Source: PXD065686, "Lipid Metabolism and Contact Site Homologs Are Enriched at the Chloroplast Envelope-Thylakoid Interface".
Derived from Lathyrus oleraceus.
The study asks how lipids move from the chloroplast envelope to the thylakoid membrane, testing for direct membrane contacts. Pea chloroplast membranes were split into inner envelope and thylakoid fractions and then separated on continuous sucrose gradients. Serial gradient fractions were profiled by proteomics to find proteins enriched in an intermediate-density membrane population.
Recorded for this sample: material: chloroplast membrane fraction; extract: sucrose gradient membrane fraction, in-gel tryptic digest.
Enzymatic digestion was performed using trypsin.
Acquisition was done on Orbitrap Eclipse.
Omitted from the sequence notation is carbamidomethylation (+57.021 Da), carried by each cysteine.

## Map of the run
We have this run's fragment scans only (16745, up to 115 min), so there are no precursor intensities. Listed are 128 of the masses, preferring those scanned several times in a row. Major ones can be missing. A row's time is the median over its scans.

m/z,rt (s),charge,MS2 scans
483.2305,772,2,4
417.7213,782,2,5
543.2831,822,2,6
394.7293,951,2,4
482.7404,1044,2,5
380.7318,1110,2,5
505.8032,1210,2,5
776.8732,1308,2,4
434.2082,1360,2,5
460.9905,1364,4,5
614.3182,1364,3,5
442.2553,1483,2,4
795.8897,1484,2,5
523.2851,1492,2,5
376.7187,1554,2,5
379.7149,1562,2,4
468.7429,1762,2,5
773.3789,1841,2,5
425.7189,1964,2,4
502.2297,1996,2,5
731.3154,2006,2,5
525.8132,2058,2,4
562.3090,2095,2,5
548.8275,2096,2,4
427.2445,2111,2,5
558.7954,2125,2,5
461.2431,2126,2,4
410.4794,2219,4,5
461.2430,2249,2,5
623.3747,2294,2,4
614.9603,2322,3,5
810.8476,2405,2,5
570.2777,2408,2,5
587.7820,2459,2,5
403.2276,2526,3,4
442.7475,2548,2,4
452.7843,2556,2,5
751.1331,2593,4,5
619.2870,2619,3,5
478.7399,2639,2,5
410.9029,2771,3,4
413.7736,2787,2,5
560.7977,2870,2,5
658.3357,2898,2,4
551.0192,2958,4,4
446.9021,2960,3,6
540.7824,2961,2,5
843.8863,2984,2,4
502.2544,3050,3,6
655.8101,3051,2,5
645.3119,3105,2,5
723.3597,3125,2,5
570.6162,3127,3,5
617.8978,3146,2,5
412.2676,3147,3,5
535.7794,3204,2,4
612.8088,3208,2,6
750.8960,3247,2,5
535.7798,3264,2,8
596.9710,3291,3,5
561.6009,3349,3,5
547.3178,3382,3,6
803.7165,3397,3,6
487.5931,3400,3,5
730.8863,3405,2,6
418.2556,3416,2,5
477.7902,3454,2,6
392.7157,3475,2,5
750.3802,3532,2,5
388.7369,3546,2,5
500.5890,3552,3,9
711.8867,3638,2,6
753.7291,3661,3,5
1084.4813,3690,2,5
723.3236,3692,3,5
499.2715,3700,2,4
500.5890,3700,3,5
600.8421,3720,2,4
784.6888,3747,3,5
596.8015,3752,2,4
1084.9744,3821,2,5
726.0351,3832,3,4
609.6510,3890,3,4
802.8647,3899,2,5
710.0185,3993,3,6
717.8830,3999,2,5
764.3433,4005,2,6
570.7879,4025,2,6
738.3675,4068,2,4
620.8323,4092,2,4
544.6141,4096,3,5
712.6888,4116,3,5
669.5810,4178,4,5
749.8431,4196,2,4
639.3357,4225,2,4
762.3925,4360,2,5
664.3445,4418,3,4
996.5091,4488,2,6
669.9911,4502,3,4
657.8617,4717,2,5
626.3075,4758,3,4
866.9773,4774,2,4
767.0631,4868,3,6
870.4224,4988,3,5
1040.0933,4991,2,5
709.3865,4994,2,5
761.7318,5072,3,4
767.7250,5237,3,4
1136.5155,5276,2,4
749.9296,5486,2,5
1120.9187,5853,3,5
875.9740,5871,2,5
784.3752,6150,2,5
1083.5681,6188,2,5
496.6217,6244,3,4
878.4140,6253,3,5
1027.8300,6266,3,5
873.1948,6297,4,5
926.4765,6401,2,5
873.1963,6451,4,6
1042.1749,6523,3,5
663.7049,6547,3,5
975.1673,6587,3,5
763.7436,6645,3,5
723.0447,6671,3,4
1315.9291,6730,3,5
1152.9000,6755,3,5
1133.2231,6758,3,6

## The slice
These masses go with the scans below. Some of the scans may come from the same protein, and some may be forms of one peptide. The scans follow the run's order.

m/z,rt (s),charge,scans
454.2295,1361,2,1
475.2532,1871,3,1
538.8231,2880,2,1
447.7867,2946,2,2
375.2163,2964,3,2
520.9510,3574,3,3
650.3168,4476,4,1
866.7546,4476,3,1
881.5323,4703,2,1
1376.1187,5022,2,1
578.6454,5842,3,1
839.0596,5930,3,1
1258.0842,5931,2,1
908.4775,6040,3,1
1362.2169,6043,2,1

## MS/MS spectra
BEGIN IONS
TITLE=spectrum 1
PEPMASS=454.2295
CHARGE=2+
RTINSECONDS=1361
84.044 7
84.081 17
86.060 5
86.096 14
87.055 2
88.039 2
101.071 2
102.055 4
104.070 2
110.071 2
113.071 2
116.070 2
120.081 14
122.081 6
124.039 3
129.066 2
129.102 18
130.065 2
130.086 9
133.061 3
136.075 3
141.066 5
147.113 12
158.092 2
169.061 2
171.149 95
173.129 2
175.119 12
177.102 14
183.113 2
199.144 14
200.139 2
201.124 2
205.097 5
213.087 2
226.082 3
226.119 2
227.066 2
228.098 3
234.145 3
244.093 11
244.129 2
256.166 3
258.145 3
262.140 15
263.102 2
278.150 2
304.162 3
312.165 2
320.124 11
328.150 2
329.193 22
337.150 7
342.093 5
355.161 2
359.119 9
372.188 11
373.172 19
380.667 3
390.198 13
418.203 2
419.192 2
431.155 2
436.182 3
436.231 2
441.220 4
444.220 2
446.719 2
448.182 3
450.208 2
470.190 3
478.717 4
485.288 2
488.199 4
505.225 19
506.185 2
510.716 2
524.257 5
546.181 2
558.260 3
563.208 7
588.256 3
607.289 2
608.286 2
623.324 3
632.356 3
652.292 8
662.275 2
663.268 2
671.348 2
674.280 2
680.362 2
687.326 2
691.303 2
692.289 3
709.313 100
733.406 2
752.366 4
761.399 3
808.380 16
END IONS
Fragment annotation:
147.11  y1 +K
262.14  y2 +D
390.20  y3 +Q
505.23  y4 +D
652.29  y5 +F
709.31  y6 +G
355.16  y6²⁺
808.38  y7 +V
199.14  b2 +VV
256.17  b3 +G
129.10  y1-H2O
130.09  y1-NH3
244.13  y2-H2O
372.19  y3-H2O
373.17  y3-NH3
488.20  y4-NH3
691.30  y6-H2O
692.29  y6-NH3
171.15  a2
177.10  internal GF-CO
205.10  internal GF
244.09  internal DQ
263.10  internal FD
320.12  internal GFD
359.12  internal DQD
419.19  internal VGFD
448.18  internal GFDQ
506.19  internal FDQD
84.04  Imm-Q-NH3
84.08  Imm-K-NH3
88.04  Imm-D
101.07  Imm-Q
120.08  Imm-F
Top hit: VVGFDQDK (99%)
Source protein: Protease Do-like 1 (KIW84_011471, A0A9D5GUQ2)

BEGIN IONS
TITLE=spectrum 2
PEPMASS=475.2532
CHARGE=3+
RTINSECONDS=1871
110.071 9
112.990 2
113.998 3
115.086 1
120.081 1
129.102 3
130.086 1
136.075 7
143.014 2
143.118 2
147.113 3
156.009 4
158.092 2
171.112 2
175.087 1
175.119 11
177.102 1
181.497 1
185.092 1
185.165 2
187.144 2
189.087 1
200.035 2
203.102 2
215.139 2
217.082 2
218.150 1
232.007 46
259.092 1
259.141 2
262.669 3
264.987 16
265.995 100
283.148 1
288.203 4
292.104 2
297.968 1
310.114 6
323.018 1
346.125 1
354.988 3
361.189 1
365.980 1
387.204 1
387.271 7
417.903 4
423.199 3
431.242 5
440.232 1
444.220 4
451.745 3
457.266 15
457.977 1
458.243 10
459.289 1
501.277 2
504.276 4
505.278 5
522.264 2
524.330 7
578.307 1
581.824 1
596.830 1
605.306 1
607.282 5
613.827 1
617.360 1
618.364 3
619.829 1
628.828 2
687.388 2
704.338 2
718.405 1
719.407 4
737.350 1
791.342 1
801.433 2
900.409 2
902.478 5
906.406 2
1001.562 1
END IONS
Fragment annotation:
175.12  y1 +R
288.20  y2 +I
387.27  y3 +V
524.33  y4 +H
262.67  y4²⁺
687.39  y5 +Y
801.43  y6 +N
902.48  y7 +T
451.75  y7²⁺
1001.56  y8 +V
501.28  y8²⁺
417.90  y10³⁺ +HI
310.11  b3 +DGH
423.20  b4 +I
522.26  b5 +V
737.35  b7 +TN
900.41  b8 +Y
158.09  y1-NH3
292.10  b3-H2O
605.31  b6-H2O
110.07  Imm-H
136.08  Imm-Y
Top hit: DGHIVTNYHVIR (99%)
Source protein: Protease Do-like 1 (KIW84_011471, A0A9D5GUQ2)

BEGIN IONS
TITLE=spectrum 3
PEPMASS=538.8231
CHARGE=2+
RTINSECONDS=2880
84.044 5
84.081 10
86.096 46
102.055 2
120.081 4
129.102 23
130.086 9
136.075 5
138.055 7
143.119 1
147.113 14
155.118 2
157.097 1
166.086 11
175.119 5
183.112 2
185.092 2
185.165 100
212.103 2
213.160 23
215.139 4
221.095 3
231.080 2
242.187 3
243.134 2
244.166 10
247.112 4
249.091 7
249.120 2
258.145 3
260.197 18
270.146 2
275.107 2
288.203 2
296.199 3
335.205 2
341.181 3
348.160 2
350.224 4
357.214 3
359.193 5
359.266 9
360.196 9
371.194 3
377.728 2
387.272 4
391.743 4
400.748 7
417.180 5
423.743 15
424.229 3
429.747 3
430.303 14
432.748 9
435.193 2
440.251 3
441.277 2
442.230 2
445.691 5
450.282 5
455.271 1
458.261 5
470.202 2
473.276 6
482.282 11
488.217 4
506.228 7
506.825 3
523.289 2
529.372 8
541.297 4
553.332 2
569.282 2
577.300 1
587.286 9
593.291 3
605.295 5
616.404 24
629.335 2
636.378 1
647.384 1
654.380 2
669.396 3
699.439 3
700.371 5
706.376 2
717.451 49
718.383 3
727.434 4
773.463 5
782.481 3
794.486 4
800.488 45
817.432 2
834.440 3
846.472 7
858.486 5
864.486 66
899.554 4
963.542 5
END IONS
Fragment annotation:
147.11  y1 +K
260.20  y2 +L
359.27  y3 +V
430.30  y4 +A
529.37  y5 +V
616.40  y6 +S
717.45  y7 +T
864.49  y8 +M[Oxidation]
432.75  y8²⁺
482.28  y9²⁺ +V
213.16  b2 +LV
360.20  b3 +M[Oxidation]
718.38  b7
129.10  y1-H2O
130.09  y1-NH3
242.19  y2-H2O
699.44  y7-H2O
350.22  y7-H2O²⁺
800.49  y8-CH4SO
846.47  y8-H2O
400.75  y8-CH4SO²⁺
423.74  y8-H2O²⁺
424.23  y8-NH3²⁺
899.55  y9-CH4SO
450.28  y9-CH4SO²⁺
473.28  y9-H2O²⁺
296.20  b3-CH4SO
629.34  b6-H2O
654.38  b7-CH4SO
700.37  b7-H2O
185.17  a2
506.83  parent-CH4SO²⁺
221.10  internal M[Oxidation]T-CO
231.08  internal M[Oxidation]T-H2O
247.11  internal VM[Oxidation]
249.09  internal M[Oxidation]T
258.15  internal SVA
348.16  internal VM[Oxidation]T
357.21  internal SVAV
435.19  internal VM[Oxidation]TS
84.08  Imm-K-NH3
86.10  Imm-L/I
Top hit: LVM[Oxidation]TSVAVLK (99%)
Source protein: Major facilitator superfamily (MFS) profile domain-containing protein (KIW84_075686, A0A9D4VW02)
Likely interfering peptide: IEQLFSDPK [z=2] - b2 243.13, y2 244.17, y3 359.19, b3 371.19, y5 593.29, y6 706.38, y7 834.44

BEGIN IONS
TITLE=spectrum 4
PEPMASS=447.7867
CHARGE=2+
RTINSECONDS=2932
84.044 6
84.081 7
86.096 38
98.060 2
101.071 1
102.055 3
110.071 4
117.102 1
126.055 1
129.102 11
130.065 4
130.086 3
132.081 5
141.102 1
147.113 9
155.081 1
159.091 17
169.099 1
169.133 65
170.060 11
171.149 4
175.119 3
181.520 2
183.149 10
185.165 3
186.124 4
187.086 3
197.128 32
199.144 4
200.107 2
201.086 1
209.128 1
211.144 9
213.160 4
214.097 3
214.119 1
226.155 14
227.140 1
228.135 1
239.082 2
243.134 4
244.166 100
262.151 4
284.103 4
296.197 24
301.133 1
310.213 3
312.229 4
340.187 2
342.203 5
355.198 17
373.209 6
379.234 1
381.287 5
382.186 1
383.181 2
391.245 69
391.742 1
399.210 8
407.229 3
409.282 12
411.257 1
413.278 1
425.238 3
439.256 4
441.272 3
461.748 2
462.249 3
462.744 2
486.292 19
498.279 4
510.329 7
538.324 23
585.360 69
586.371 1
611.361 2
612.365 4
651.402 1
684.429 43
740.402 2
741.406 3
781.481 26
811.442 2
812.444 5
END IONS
Fragment annotation:
147.11  y1 +K
244.17  y2 +P
373.21  y3 +E
486.29  y4 +L
585.36  y5 +V
684.43  y6 +V
781.48  y7 +P
391.25  y7²⁺
211.14  b2 +IP
310.21  b3 +V
409.28  b4 +V
651.40  b6 +LE
129.10  y1-H2O
130.09  y1-NH3
226.16  y2-H2O
227.14  y2-NH3
355.20  y3-H2O
183.15  a2
381.29  a4
169.13  internal PV-CO
171.15  internal VV-CO
185.17  internal VL-CO
197.13  internal PV
199.14  internal VV
213.16  internal VL
243.13  internal LE
296.20  internal PVV
312.23  internal VVL
340.19  internal LEP
342.20  internal VLE
439.26  internal VLEP
441.27  internal VVLE
538.32  internal PVVLE
84.04  Imm-E-H2O
84.08  Imm-K-NH3
86.10  Imm-L/I
102.06  Imm-E
Top hit: IPVVLEPK (99%)
Source protein: Protease Do-like 1 (KIW84_011471, A0A9D5GUQ2)
Likely interfering peptide: WNVQAELVHSR [z=3] - y1 175.12, y2 262.15, y3 399.21, y4 498.28, y5 611.36, y6 740.40, y7 811.44

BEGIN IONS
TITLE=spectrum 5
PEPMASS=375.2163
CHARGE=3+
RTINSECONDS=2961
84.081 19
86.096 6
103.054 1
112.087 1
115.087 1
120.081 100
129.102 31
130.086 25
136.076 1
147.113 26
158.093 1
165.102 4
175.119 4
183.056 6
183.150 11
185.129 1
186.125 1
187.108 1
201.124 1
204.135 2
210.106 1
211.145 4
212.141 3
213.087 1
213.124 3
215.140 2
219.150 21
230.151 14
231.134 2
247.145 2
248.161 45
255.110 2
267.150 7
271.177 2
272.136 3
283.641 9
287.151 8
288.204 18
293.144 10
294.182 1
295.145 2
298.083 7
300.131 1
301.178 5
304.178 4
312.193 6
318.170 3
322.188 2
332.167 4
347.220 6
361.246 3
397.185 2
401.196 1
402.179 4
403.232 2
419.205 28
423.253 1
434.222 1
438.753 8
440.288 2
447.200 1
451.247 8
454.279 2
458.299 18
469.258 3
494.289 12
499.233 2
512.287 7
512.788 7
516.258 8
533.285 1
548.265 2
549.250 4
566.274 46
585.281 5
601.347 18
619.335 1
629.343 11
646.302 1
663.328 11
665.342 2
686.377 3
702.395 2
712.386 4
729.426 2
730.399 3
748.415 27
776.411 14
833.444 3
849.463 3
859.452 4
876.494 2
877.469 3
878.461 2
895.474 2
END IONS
Fragment annotation:
147.11  y1 +K
248.16  y2 +T
361.25  y3 +I
458.30  y4 +P
729.43  y6 +RD
876.49  y7 +F
438.75  y7²⁺
512.29  y8²⁺ +F
247.15  b2 +VF
665.34  b5 +FRD
129.10  y1-H2O
130.09  y1-NH3
230.15  y2-H2O
231.13  y2-NH3
440.29  y4-H2O
533.29  b4-NH3
267.15  b4-NH3²⁺
219.15  a2
183.15  internal PI-CO
211.15  internal PI
213.09  internal DP
215.14  internal IT
272.14  internal RD
294.18  internal PIT-H2O
295.15  internal FF
304.18  internal FR
312.19  internal PIT
419.21  internal FRD
451.25  internal FFR
516.26  internal FRDP
566.27  internal FFRD
84.08  Imm-K-NH3
86.10  Imm-L/I
112.09  Imm-R-NH3
120.08  Imm-F
512.79  y8²⁺ M+1
Top hit: VFFRDPITK picked at isotope +1 (99%)
Source protein: SOUL heme-binding family protein (KIW84_010657, A0A9D5BA31)

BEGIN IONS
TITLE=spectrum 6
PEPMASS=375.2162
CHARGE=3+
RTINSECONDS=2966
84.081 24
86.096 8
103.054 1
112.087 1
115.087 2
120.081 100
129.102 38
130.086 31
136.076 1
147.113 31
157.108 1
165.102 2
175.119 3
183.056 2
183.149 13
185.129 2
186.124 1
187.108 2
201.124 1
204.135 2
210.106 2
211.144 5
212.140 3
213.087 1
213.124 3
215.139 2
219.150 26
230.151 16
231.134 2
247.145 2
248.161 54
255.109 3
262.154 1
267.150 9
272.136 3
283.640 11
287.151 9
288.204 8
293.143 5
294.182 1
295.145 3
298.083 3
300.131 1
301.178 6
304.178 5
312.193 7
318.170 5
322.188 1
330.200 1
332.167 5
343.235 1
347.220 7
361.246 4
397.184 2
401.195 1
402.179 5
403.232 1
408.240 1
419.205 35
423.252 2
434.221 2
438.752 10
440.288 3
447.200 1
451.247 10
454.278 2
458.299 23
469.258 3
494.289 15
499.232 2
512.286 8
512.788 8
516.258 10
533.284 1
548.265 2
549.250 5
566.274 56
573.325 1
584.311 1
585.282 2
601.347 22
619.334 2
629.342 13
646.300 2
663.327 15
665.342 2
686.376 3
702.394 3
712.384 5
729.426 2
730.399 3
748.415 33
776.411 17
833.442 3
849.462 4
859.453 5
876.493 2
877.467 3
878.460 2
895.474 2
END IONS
Fragment annotation:
147.11  y1 +K
248.16  y2 +T
361.25  y3 +I
458.30  y4 +P
573.33  y5 +D
729.43  y6 +R
876.49  y7 +F
438.75  y7²⁺
512.29  y8²⁺ +F
247.15  b2 +VF
665.34  b5 +FRD
129.10  y1-H2O
130.09  y1-NH3
230.15  y2-H2O
231.13  y2-NH3
343.24  y3-H2O
440.29  y4-H2O
533.28  b4-NH3
267.15  b4-NH3²⁺
219.15  a2
183.15  internal PI-CO
211.14  internal PI
213.09  internal DP
215.14  internal IT
272.14  internal RD
294.18  internal PIT-H2O
295.15  internal FF
304.18  internal FR
312.19  internal PIT
419.21  internal FRD
451.25  internal FFR
516.26  internal FRDP
566.27  internal FFRD
84.08  Imm-K-NH3
86.10  Imm-L/I
112.09  Imm-R-NH3
120.08  Imm-F
512.79  y8²⁺ M+1
Top hit: VFFRDPITK picked at isotope +1 (99%)
Source protein: SOUL heme-binding family protein (KIW84_010657, A0A9D5BA31)

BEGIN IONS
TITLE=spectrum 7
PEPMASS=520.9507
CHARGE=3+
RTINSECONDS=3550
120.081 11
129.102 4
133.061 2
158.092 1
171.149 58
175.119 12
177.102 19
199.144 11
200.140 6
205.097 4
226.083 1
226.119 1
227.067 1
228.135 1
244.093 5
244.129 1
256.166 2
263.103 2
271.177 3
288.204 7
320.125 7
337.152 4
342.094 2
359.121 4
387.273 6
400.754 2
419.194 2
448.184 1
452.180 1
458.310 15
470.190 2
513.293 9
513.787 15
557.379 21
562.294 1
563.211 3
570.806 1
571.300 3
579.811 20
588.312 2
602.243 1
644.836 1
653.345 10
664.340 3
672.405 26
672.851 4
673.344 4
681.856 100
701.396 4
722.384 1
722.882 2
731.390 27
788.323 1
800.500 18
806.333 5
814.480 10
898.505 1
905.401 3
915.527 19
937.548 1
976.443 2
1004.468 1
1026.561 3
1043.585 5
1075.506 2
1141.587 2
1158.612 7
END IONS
Compared with scan 1, this peptide measures about 653.39 Da heavier. Recurring here: scan 1's b2 and b3. Shifted by that mass, divided by the ion's charge: that scan's y1 to 800.50 (y7 here), y2 to 915.53 (y8 here), y3 to 1043.59 (y9 here), y4 to 1158.61 (y10 here), y6²⁺ to 681.86 (y12²⁺ here).
Fragment annotation:
175.12  y1 +R
288.20  y2 +L
387.27  y3 +V
458.31  y4 +A
557.38  y5 +V
672.41  y6 +D
800.50  y7 +K
400.75  y7²⁺
915.53  y8 +D
1043.59  y9 +Q
1158.61  y10 +D
579.81  y10²⁺
653.35  y11²⁺ +F
681.86  y12²⁺ +G
731.39  y13²⁺ +V
199.14  b2 +VV
256.17  b3 +G
1004.47  b9
158.09  y1-NH3
271.18  y2-NH3
898.51  y8-NH3
1026.56  y9-NH3
513.29  y9-H2O²⁺
513.79  y9-NH3²⁺
1141.59  y10-NH3
570.81  y10-H2O²⁺
571.30  y10-NH3²⁺
644.84  y11-NH3²⁺
672.85  y12-H2O²⁺
673.34  y12-NH3²⁺
722.38  y13-H2O²⁺
722.88  y13-NH3²⁺
171.15  a2
177.10  internal GF-CO
205.10  internal GF
244.09  internal DQ
244.13  internal DK
263.10  internal FD
320.13  internal GFD
359.12  internal DQD
419.19  internal VGFD
448.18  internal GFDQ
120.08  Imm-F
Top hit: VVGFDQDKDVAVLR (99%)
Source protein: Protease Do-like 1 (KIW84_011471, A0A9D5GUQ2)

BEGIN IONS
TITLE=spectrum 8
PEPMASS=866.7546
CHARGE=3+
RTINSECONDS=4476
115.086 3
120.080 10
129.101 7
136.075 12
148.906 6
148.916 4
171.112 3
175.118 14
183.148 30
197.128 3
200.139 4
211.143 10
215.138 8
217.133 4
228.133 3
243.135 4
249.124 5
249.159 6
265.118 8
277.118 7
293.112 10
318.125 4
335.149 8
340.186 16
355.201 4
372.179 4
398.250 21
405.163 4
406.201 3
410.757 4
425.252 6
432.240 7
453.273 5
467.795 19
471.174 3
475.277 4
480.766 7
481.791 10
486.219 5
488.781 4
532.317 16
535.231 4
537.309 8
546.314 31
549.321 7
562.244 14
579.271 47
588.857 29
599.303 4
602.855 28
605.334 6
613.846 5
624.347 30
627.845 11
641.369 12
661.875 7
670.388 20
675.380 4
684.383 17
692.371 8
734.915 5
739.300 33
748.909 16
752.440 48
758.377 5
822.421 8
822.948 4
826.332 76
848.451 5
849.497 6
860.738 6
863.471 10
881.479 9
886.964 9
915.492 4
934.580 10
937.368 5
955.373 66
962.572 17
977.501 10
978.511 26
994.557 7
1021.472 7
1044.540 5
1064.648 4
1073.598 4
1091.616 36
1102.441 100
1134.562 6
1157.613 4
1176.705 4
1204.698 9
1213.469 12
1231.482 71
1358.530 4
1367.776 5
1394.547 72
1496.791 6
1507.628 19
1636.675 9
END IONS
Fragment annotation:
175.12  y1 +R
335.15  y2 +C
579.27  y4 +PF
739.30  y5 +C
826.33  y6 +S
955.37  y7 +E
1102.44  y8 +F
1231.48  y9 +E
1394.55  y10 +Y
1507.63  y11 +I
1636.68  y12 +E
171.11  b2 +LG
398.25  b4 +AR
624.35  b6 +PE
752.44  b7 +K
849.50  b8 +P
425.25  b8²⁺
962.57  b9 +I
481.79  b9²⁺
1091.62  b10 +E
546.31  b10²⁺
1204.70  b11 +I
602.86  b11²⁺
1367.78  b12 +Y
684.38  b12²⁺
1496.79  b13 +E
748.91  b13²⁺
886.96  b15²⁺ +FE
318.13  y2-NH3
562.24  y4-NH3
937.37  y7-H2O
1213.47  y9-H2O
1073.60  b10-H2O
537.31  b10-H2O²⁺
675.38  b12-H2O²⁺
934.58  a9
1176.71  a11
860.74  parent-H2O³⁺
183.15  internal PI-CO
211.14  internal PI
215.14  internal IE-CO
243.14  internal IE
249.12  internal EF-CO
265.12  internal YE-CO
277.12  internal EF
293.11  internal YE
340.19  internal PIE
453.27  internal PIEI
120.08  Imm-F
136.08  Imm-Y
Top hit: LGARPEKPIEIYEFESCPFCR (99%)
Source protein: GST N-terminal domain-containing protein (KIW84_062223, A0A9D4W6H8)

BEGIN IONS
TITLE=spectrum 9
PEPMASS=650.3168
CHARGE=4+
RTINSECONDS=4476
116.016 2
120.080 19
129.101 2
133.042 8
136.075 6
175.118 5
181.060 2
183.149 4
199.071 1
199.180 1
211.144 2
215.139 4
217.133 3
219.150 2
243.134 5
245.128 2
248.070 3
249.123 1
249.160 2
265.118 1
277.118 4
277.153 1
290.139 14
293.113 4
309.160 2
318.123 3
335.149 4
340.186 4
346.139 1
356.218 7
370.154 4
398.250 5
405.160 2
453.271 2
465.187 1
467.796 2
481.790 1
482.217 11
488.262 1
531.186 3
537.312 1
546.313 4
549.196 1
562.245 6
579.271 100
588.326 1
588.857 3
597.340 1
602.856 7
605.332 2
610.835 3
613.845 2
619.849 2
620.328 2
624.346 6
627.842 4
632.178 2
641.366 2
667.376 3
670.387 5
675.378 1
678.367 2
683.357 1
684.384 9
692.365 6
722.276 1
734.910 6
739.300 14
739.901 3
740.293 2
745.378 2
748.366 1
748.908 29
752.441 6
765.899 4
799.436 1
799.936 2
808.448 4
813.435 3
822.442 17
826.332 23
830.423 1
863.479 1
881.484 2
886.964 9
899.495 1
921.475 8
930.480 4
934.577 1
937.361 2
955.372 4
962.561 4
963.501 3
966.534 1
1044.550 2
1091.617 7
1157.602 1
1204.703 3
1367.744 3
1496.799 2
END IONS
Same neutral mass as scan 8, at another charge and at about the same time. Shared peaks include scan 8's b13²⁺, b15²⁺, y1, y2, y4, y5, y6 and y7.
Fragment annotation:
175.12  y1 +R
335.15  y2 +C
482.22  y3 +F
579.27  y4 +P
290.14  y4²⁺
739.30  y5 +C
370.15  y5²⁺
826.33  y6 +S
955.37  y7 +E
398.25  b4
624.35  b6 +PE
752.44  b7 +K
481.79  b9²⁺ +PI
1091.62  b10 +E
546.31  b10²⁺
1204.70  b11 +I
602.86  b11²⁺
684.38  b12²⁺ +Y
1496.80  b13 +E
748.91  b13²⁺
822.44  b14²⁺ +F
886.96  b15²⁺ +E
930.48  b16²⁺ +S
318.12  y2-NH3
465.19  y3-NH3
562.25  y4-NH3
722.28  y5-NH3
405.16  y6-NH3²⁺
937.36  y7-H2O
537.31  b10-H2O²⁺
675.38  b12-H2O²⁺
739.90  b13-H2O²⁺
813.44  b14-H2O²⁺
921.48  b16-H2O²⁺
183.15  internal PI-CO
211.14  internal PI
215.14  internal IE-CO
217.13  internal PF-CO
243.13  internal IE
245.13  internal PF
248.07  internal SC
249.12  internal EF-CO
249.16  internal IY-CO
265.12  internal YE-CO
277.12  internal EF
277.15  internal IY
293.11  internal YE
340.19  internal PIE
356.22  internal IEI
453.27  internal PIEI
745.38  internal PIEIYE
120.08  Imm-F
133.04  Imm-C(cam)
136.08  Imm-Y
Top hit: LGARPEKPIEIYEFESCPFCR (99%)
Source protein: GST N-terminal domain-containing protein (KIW84_062223, A0A9D4W6H8)

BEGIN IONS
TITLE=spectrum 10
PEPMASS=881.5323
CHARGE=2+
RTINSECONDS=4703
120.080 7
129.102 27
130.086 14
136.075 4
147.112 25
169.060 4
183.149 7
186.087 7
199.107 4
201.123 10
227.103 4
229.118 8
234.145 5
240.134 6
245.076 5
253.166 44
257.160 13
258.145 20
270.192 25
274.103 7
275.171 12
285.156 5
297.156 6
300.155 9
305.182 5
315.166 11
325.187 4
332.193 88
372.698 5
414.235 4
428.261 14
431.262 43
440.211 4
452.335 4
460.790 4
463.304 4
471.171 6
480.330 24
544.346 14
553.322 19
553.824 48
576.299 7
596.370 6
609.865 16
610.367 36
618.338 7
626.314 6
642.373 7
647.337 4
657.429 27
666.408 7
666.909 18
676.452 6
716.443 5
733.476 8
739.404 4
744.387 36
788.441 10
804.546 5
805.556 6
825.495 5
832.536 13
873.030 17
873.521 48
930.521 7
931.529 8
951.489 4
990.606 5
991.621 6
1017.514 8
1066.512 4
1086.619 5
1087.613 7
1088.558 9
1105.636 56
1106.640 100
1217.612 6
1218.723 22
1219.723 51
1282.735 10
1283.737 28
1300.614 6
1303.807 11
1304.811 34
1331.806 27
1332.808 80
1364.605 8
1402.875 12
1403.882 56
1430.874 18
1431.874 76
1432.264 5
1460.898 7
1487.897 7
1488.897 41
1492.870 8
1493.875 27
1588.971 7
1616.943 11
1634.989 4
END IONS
Fragment annotation:
147.11  y1 +K
275.17  y2 +Q
332.19  y3 +G
431.26  y4 +V
544.35  y5 +L
657.43  y6 +L
930.52  y9 +SAD
1086.62  y11 +GV
1282.74  y13 +PV
1492.87  y15 +PI
270.19  b2 +LR
480.33  b4 +PI
676.45  b6 +PV
733.48  b7 +G
832.54  b8 +V
990.61  b10 +SA
1105.64  b11 +D
553.32  b11²⁺
1218.72  b12 +L
609.87  b12²⁺
1331.81  b13 +L
666.41  b13²⁺
1430.87  b14 +V
1487.90  b15 +G
129.10  y1-H2O
130.09  y1-NH3
257.16  y2-H2O
258.15  y2-NH3
315.17  y3-NH3
414.24  y4-NH3
253.17  b2-NH3
463.30  b4-NH3
716.44  b7-NH3
1087.61  b11-H2O
452.34  a4
804.55  a8
1303.81  a13
1402.88  a14
873.03  parent-NH3²⁺
274.10  internal SAD
285.16  internal VGQ
300.16  internal ADL
931.53  y9 M+1
Top hit: LRPIPVGVSADLLVGQK (99%)
Source protein: Protease Do-like 1 (KIW84_011471, A0A9D5GUQ2)

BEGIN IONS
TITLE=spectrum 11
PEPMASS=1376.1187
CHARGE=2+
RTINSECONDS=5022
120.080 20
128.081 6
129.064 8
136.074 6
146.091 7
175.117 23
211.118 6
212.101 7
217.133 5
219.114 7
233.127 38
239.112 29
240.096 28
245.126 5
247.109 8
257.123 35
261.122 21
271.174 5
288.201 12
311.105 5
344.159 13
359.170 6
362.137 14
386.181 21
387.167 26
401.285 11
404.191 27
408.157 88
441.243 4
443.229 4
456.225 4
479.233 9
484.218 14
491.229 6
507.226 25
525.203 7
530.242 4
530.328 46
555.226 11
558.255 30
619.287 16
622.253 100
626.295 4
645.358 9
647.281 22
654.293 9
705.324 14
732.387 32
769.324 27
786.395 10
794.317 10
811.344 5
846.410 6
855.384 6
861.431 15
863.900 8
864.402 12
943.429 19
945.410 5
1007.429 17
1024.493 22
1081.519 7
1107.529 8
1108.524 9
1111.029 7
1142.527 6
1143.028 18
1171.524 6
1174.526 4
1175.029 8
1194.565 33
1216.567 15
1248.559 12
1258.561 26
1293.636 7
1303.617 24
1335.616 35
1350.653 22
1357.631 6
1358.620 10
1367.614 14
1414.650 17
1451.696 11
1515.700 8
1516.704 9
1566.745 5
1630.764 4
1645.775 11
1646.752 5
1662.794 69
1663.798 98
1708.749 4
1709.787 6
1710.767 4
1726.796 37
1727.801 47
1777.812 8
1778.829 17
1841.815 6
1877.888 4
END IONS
Fragment annotation:
175.12  y1 +R
288.20  y2 +I
401.29  y3 +I
530.33  y4 +E
645.36  y5 +D
732.39  y6 +S
861.43  y7 +E
1024.49  y8 +Y
1171.52  y9 +M[Oxidation]
1258.56  y10 +S
1357.63  y11 +V
1414.65  y12 +G
1515.70  y13 +T
1726.80  y15 +PN
863.90  y15²⁺
1841.82  y16 +D
1174.53  y20²⁺
257.12  b2 +QQ
404.19  b3 +F
811.34  b6 +PYM[Oxidation]
271.17  y2-NH3
1107.53  y9-CH4SO
1194.57  y10-CH4SO
1293.64  y11-CH4SO
1350.65  y12-CH4SO
1451.70  y13-CH4SO
1662.79  y15-CH4SO
855.38  y15-NH3²⁺
1777.81  y16-CH4SO
1142.53  y20-CH4SO²⁺
239.11  b2-H2O
240.10  b2-NH3
386.18  b3-H2O
387.17  b3-NH3
484.22  b4-NH3
647.28  b5-NH3
794.32  b6-NH3
846.41  b7-CH4SO
1007.43  b8-H2O
1516.70  b14-CH4SO
1367.61  parent-NH3²⁺
362.14  internal M[Oxidation]VD
408.16  internal PYM[Oxidation]
507.23  internal PYM[Oxidation]V
525.20  internal YM[Oxidation]VD
555.23  internal FPYM[Oxidation]
622.25  internal PYM[Oxidation]VD
120.08  Imm-F
136.07  Imm-Y
864.40  y15²⁺ M+1
1108.52  y9-CH4SO M+1
1175.03  y20²⁺ M+1
1663.80  y15-CH4SO M+1
1727.80  y15 M+1
1778.83  y16-CH4SO M+1
Top hit: QQFPYM[Oxidation]VDPNTGVSM[Oxidation]YESDEIIR (99%)
Source protein: GST N-terminal domain-containing protein (KIW84_062223, A0A9D4W6H8)

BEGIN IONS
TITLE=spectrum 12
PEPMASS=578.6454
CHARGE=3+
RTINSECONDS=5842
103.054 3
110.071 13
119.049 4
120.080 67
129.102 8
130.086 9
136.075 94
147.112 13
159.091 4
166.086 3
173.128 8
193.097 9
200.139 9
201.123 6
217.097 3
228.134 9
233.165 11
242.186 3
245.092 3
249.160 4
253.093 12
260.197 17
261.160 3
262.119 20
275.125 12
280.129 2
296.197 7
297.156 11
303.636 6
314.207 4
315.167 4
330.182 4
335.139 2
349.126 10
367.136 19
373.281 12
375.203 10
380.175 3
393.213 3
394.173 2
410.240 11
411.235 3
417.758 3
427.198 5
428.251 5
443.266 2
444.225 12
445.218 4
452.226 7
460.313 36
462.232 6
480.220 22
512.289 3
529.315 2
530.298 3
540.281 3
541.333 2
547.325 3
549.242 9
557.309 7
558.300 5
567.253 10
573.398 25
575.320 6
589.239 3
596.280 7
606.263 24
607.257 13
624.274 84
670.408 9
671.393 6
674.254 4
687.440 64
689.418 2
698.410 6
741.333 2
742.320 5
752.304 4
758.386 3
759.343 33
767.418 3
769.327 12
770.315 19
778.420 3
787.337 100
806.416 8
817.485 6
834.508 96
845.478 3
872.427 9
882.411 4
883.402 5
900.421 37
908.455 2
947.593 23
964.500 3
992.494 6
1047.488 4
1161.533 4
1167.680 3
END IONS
Fragment annotation:
147.11  y1 +K
260.20  y2 +L
373.28  y3 +L
460.31  y4 +S
573.40  y5 +I
687.44  y6 +N
834.51  y7 +F
417.76  y7²⁺
947.59  y8 +L
1167.68  y10 +GY
253.09  b2 +HD
367.14  b3 +N
480.22  b4 +L
567.25  b5 +S
624.27  b6 +G
787.34  b7 +Y
394.17  b7²⁺
900.42  b8 +L
1047.49  b9 +F
1161.53  b10 +N
129.10  y1-H2O
130.09  y1-NH3
242.19  y2-H2O
670.41  y6-NH3
817.49  y7-NH3
349.13  b3-H2O
549.24  b5-H2O
275.13  b5-H2O²⁺
606.26  b6-H2O
303.64  b6-H2O²⁺
769.33  b7-H2O
770.32  b7-NH3
882.41  b8-H2O
883.40  b8-NH3
452.23  a4
596.28  a6
759.34  a7
872.43  a8
173.13  internal LS-CO
200.14  internal NL-CO
201.12  internal LS
228.13  internal NL
233.17  internal LF-CO
261.16  internal LF
262.12  internal FN
296.20  internal ISL-H2O
297.16  internal NLS-H2O
314.21  internal ISL
315.17  internal NLS
375.20  internal LFN
428.25  internal NISL
462.23  internal FNIS
110.07  Imm-H
120.08  Imm-F
136.08  Imm-Y
Top hit: HDNLSGYLFNISLLK (99%)
Source protein: SOUL heme-binding family protein (KIW84_010657, A0A9D5BA31)

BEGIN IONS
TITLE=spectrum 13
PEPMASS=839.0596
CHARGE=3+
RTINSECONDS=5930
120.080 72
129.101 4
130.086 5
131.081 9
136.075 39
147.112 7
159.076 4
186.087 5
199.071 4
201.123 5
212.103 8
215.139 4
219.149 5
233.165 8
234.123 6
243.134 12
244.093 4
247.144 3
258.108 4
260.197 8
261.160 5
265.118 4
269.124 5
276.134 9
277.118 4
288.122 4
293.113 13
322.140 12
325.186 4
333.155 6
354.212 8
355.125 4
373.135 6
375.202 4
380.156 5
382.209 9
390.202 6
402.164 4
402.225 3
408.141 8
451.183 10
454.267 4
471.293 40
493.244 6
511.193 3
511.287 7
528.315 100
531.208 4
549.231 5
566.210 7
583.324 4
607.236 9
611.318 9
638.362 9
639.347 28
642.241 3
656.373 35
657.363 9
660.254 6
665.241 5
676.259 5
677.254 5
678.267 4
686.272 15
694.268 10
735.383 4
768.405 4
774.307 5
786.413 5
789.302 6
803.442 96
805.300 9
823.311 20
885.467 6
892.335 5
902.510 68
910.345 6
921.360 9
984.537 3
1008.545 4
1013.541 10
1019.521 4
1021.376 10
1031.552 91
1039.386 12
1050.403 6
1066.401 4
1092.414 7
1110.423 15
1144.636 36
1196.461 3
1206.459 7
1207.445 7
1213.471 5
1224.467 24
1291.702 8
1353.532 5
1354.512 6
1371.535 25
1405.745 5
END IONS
Fragment annotation:
147.11  y1 +K
260.20  y2 +L
471.29  y4 +PN
528.32  y5 +G
656.37  y6 +Q
803.44  y7 +F
402.23  y7²⁺
902.51  y8 +V
1031.55  y9 +E
1144.64  y10 +L
1291.70  y11 +F
1405.75  y12 +N
159.08  b2 +SA
322.14  b3 +Y
451.18  b4 +E
566.21  b5 +D
694.27  b6 +Q
823.31  b7 +E
910.35  b8 +S
1039.39  b9 +E
1110.42  b10 +A
1224.47  b11 +N
1371.54  b12 +F
129.10  y1-H2O
130.09  y1-NH3
454.27  y4-NH3
511.29  y5-NH3
639.35  y6-NH3
786.41  y7-NH3
1013.54  y9-H2O
676.26  b6-H2O
805.30  b7-H2O
892.34  b8-H2O
1021.38  b9-H2O
1092.41  b10-H2O
1206.46  b11-H2O
1207.45  b11-NH3
1353.53  b12-H2O
1354.51  b12-NH3
131.08  a2
186.09  internal AN
212.10  internal PN
215.14  internal LE-CO
219.15  internal VF-CO
233.17  internal FL-CO
243.13  internal LE
244.09  internal DQ
247.14  internal VF
258.11  internal QE
261.16  internal FL
265.12  internal YE-CO
269.12  internal GPN
276.13  internal FQ
288.12  internal SEA
293.11  internal YE
325.19  internal PNL
333.16  internal ANF
355.13  internal EDQ-H2O
373.14  internal EDQ
375.20  internal NFL
382.21  internal GPNL
390.20  internal FLE
402.16  internal SEAN
408.14  internal YED
120.08  Imm-F
136.08  Imm-Y
Top hit: SAYEDQESEANFLEVFQGPNLK (99%)
Source protein: Major facilitator superfamily (MFS) profile domain-containing protein (KIW84_075686, A0A9D4VW02)

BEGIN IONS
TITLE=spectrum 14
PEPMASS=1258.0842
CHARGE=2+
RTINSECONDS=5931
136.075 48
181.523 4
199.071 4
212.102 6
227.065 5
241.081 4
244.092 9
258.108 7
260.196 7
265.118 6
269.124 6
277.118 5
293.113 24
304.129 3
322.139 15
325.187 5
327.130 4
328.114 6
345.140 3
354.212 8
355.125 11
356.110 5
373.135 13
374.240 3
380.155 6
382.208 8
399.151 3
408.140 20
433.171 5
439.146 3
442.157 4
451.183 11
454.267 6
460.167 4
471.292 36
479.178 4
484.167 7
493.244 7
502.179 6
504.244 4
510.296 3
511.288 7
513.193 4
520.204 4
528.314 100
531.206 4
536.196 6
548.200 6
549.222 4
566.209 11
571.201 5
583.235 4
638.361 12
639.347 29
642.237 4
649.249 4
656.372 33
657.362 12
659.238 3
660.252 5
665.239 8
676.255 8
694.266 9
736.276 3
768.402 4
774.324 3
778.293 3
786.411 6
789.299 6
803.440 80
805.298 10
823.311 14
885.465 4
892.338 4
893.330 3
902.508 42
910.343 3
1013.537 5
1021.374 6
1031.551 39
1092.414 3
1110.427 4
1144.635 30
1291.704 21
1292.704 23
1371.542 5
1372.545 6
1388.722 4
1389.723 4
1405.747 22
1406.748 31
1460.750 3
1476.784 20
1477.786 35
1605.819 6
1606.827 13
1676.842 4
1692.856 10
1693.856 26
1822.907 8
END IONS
Same neutral mass as scan 13, at another charge and at about the same time. The peaks in common include scan 13's y5, y6, y7, y8, y9, y10, y11 and y12.
Fragment annotation:
260.20  y2 +LK
374.24  y3 +N
471.29  y4 +P
528.31  y5 +G
656.37  y6 +Q
803.44  y7 +F
902.51  y8 +V
1031.55  y9 +E
1144.64  y10 +L
1291.70  y11 +F
1405.75  y12 +N
1476.78  y13 +A
1605.82  y14 +E
1692.86  y15 +S
322.14  b3 +SAY
451.18  b4 +E
566.21  b5 +D
694.27  b6 +Q
823.31  b7 +E
910.34  b8 +S
1110.43  b10 +EA
1371.54  b12 +NF
454.27  y4-NH3
511.29  y5-NH3
639.35  y6-NH3
786.41  y7-NH3
1013.54  y9-H2O
1388.72  y12-NH3
304.13  b3-H2O
433.17  b4-H2O
548.20  b5-H2O
676.26  b6-H2O
805.30  b7-H2O
892.34  b8-H2O
1021.37  b9-H2O
1092.41  b10-H2O
212.10  internal PN
244.09  internal DQ
258.11  internal QE
265.12  internal YE-CO
269.12  internal GPN
293.11  internal YE
325.19  internal PNL
327.13  internal QES-H2O
345.14  internal QES
355.13  internal EDQ-H2O
373.14  internal EDQ
382.21  internal GPNL
408.14  internal YED
460.17  internal DQES
479.18  internal AYED
502.18  internal EDQE
504.24  internal NFLE
536.20  internal YEDQ
136.08  Imm-Y
1292.70  y11 M+1
1372.55  b12 M+1
1389.72  y12-NH3 M+1
1406.75  y12 M+1
Top hit: SAYEDQESEANFLEVFQGPNLK (99%)
Source protein: Major facilitator superfamily (MFS) profile domain-containing protein (KIW84_075686, A0A9D4VW02)

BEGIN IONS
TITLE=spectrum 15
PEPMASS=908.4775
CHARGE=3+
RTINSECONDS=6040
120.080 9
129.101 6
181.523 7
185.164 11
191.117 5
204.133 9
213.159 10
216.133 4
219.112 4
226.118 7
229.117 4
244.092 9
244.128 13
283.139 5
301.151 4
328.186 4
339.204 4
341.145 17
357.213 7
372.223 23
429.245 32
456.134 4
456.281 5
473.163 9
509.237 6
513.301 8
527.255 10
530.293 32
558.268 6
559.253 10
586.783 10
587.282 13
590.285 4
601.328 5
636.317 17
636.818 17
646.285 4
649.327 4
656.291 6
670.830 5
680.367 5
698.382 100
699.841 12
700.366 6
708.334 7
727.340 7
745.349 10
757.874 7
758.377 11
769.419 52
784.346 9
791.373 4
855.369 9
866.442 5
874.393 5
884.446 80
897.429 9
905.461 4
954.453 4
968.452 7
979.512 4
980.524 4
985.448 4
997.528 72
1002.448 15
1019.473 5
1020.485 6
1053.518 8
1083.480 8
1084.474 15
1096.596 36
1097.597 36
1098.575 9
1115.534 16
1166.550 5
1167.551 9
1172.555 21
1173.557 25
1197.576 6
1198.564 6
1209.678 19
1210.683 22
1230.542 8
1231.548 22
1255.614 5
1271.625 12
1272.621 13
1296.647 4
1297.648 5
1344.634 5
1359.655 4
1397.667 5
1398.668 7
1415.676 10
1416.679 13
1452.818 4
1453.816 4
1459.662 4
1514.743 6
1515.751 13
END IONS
Fragment annotation:
204.13  y2 +GK
372.22  y4 +PA
429.25  y5 +G
530.29  y6 +T
601.33  y7 +A
698.38  y8 +P
769.42  y9 +A
884.45  y10 +D
997.53  y11 +L
1096.60  y12 +V
1209.68  y13 +L
219.11  b2 +FA
559.25  b5 +PDQ
646.29  b6 +S
745.35  b7 +V
874.39  b8 +E
1002.45  b9 +Q
1115.53  b10 +L
1172.56  b11 +G
1271.63  b12 +V
1415.68  b14 +SG
1514.74  b15 +V
129.10  y1-H2O
680.37  y8-H2O
866.44  y10-H2O
979.51  y11-H2O
727.34  b7-H2O
1397.67  b14-H2O
191.12  a2
185.16  internal VL-CO
213.16  internal VL
226.12  internal GPA
229.12  internal VE
244.09  internal DQ
244.13  internal GVS
283.14  internal GPAG
301.15  internal GVSG
328.19  internal VLD
341.15  internal PDQ
357.21  internal LGVS
656.29  internal PDQSVE
120.08  Imm-F
980.52  y11-H2O M+1
1097.60  y12 M+1
1173.56  b11 M+1
1210.68  y13 M+1
1272.62  b12 M+1
1398.67  b14-H2O M+1
1416.68  b14 M+1
Top hit: FAPDQSVEQLGVSGVLVLDAPATGPAGK (99%)
Source protein: Protease Do-like 1 (KIW84_011471, A0A9D5GUQ2)

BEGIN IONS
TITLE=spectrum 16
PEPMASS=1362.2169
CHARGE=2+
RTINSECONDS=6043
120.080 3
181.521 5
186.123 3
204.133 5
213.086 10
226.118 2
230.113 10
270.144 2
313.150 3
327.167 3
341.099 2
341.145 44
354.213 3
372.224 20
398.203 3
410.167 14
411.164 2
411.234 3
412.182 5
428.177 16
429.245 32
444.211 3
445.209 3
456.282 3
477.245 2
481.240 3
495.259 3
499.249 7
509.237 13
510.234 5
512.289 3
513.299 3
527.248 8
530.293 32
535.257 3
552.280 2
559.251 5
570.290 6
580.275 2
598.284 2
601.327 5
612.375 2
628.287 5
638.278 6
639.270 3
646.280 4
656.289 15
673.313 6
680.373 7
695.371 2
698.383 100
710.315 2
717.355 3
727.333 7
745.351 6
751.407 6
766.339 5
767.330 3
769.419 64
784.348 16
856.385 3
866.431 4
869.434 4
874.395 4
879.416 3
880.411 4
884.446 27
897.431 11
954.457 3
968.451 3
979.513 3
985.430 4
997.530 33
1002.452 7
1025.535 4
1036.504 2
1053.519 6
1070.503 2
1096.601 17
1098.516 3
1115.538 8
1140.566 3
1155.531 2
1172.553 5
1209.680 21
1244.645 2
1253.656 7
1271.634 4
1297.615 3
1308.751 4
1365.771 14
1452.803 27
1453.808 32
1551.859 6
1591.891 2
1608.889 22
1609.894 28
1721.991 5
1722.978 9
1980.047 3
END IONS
The same neutral mass as scan 15, at another charge and at about the same time. Recurring here: that scan's y6, y7, y8, y9, y10, y11, y12 and y13.
Fragment annotation:
204.13  y2 +GK
372.22  y4 +PA
429.25  y5 +G
530.29  y6 +T
601.33  y7 +A
698.38  y8 +P
769.42  y9 +A
884.45  y10 +D
997.53  y11 +L
1096.60  y12 +V
1209.68  y13 +L
1308.75  y14 +V
1365.77  y15 +G
1452.80  y16 +S
1551.86  y17 +V
1608.89  y18 +G
1721.99  y19 +L
559.25  b5
646.28  b6 +S
745.35  b7 +V
874.40  b8 +E
1002.45  b9 +Q
1115.54  b10 +L
1172.55  b11 +G
1271.63  b12 +V
186.12  y2-H2O
354.21  y4-H2O
680.37  y8-H2O
751.41  y9-H2O
866.43  y10-H2O
979.51  y11-H2O
1244.65  y26-NH3²⁺
856.39  b8-H2O
985.43  b9-NH3
1098.52  b10-NH3
1155.53  b11-NH3
717.36  a7
213.09  internal PD
226.12  internal GPA
230.11  internal ATG
270.14  internal PAT
327.17  internal PATG
341.15  internal PDQ
412.18  internal APDQ
428.18  internal PDQS
444.21  internal QSVE
495.26  internal PATGPA
527.25  internal PDQSV
656.29  internal PDQSVE
120.08  Imm-F
1453.81  y16 M+1
1609.89  y18 M+1
Top hit: FAPDQSVEQLGVSGVLVLDAPATGPAGK (99%)
Source protein: Protease Do-like 1 (KIW84_011471, A0A9D5GUQ2)

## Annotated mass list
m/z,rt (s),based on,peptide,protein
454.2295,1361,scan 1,VVGFDQDK,Protease Do-like 1 (A0A9D5GUQ2)
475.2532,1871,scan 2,DGHIVTNYHVIR,Protease Do-like 1 (A0A9D5GUQ2)
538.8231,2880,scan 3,LVM[Oxidation]TSVAVLK,Major facilitator superfamily (MFS) profile domain-containing protein (A0A9D4VW02)
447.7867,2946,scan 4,IPVVLEPK,Protease Do-like 1 (A0A9D5GUQ2)
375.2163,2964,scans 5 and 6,VFFRDPITK picked at isotope +1,SOUL heme-binding family protein (A0A9D5BA31)
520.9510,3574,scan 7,VVGFDQDKDVAVLR,Protease Do-like 1 (A0A9D5GUQ2)
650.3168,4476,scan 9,LGARPEKPIEIYEFESCPFCR,GST N-terminal domain-containing protein (A0A9D4W6H8)
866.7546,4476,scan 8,LGARPEKPIEIYEFESCPFCR,GST N-terminal domain-containing protein (A0A9D4W6H8)
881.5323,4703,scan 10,LRPIPVGVSADLLVGQK,Protease Do-like 1 (A0A9D5GUQ2)
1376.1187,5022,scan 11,QQFPYM[Oxidation]VDPNTGVSM[Oxidation]YESDEIIR,GST N-terminal domain-containing protein (A0A9D4W6H8)
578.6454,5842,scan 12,HDNLSGYLFNISLLK,SOUL heme-binding family protein (A0A9D5BA31)
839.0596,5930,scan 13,SAYEDQESEANFLEVFQGPNLK,Major facilitator superfamily (MFS) profile domain-containing protein (A0A9D4VW02)
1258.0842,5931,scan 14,SAYEDQESEANFLEVFQGPNLK,Major facilitator superfamily (MFS) profile domain-containing protein (A0A9D4VW02)
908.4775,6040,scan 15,FAPDQSVEQLGVSGVLVLDAPATGPAGK,Protease Do-like 1 (A0A9D5GUQ2)
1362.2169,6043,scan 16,FAPDQSVEQLGVSGVLVLDAPATGPAGK,Protease Do-like 1 (A0A9D5GUQ2)

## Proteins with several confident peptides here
- Scans 1, 2, 4, 7, 10, 15 and 16: 6 peptides of Protease Do-like 1 (KIW84_011471, A0A9D5GUQ2). These scans cover residues 162-173, 192-205, 213-229, 338-365 and 425-432 of its 436 residues.
- Scans 3, 13 and 14: 2 peptides of Major facilitator superfamily (MFS) profile domain-containing protein (KIW84_075686, A0A9D4VW02). These scans cover residues 331-352 and 403-412 of its 552 residues.
- Scans 5, 6 and 12: 2 peptides of SOUL heme-binding family protein (KIW84_010657, A0A9D5BA31). These scans cover residues 103-126 of its 390 residues.
- Scans 8, 9 and 11: 2 peptides of GST N-terminal domain-containing protein (KIW84_062223, A0A9D4W6H8). These scans cover residues 129-149 and 185-207 of its 333 residues.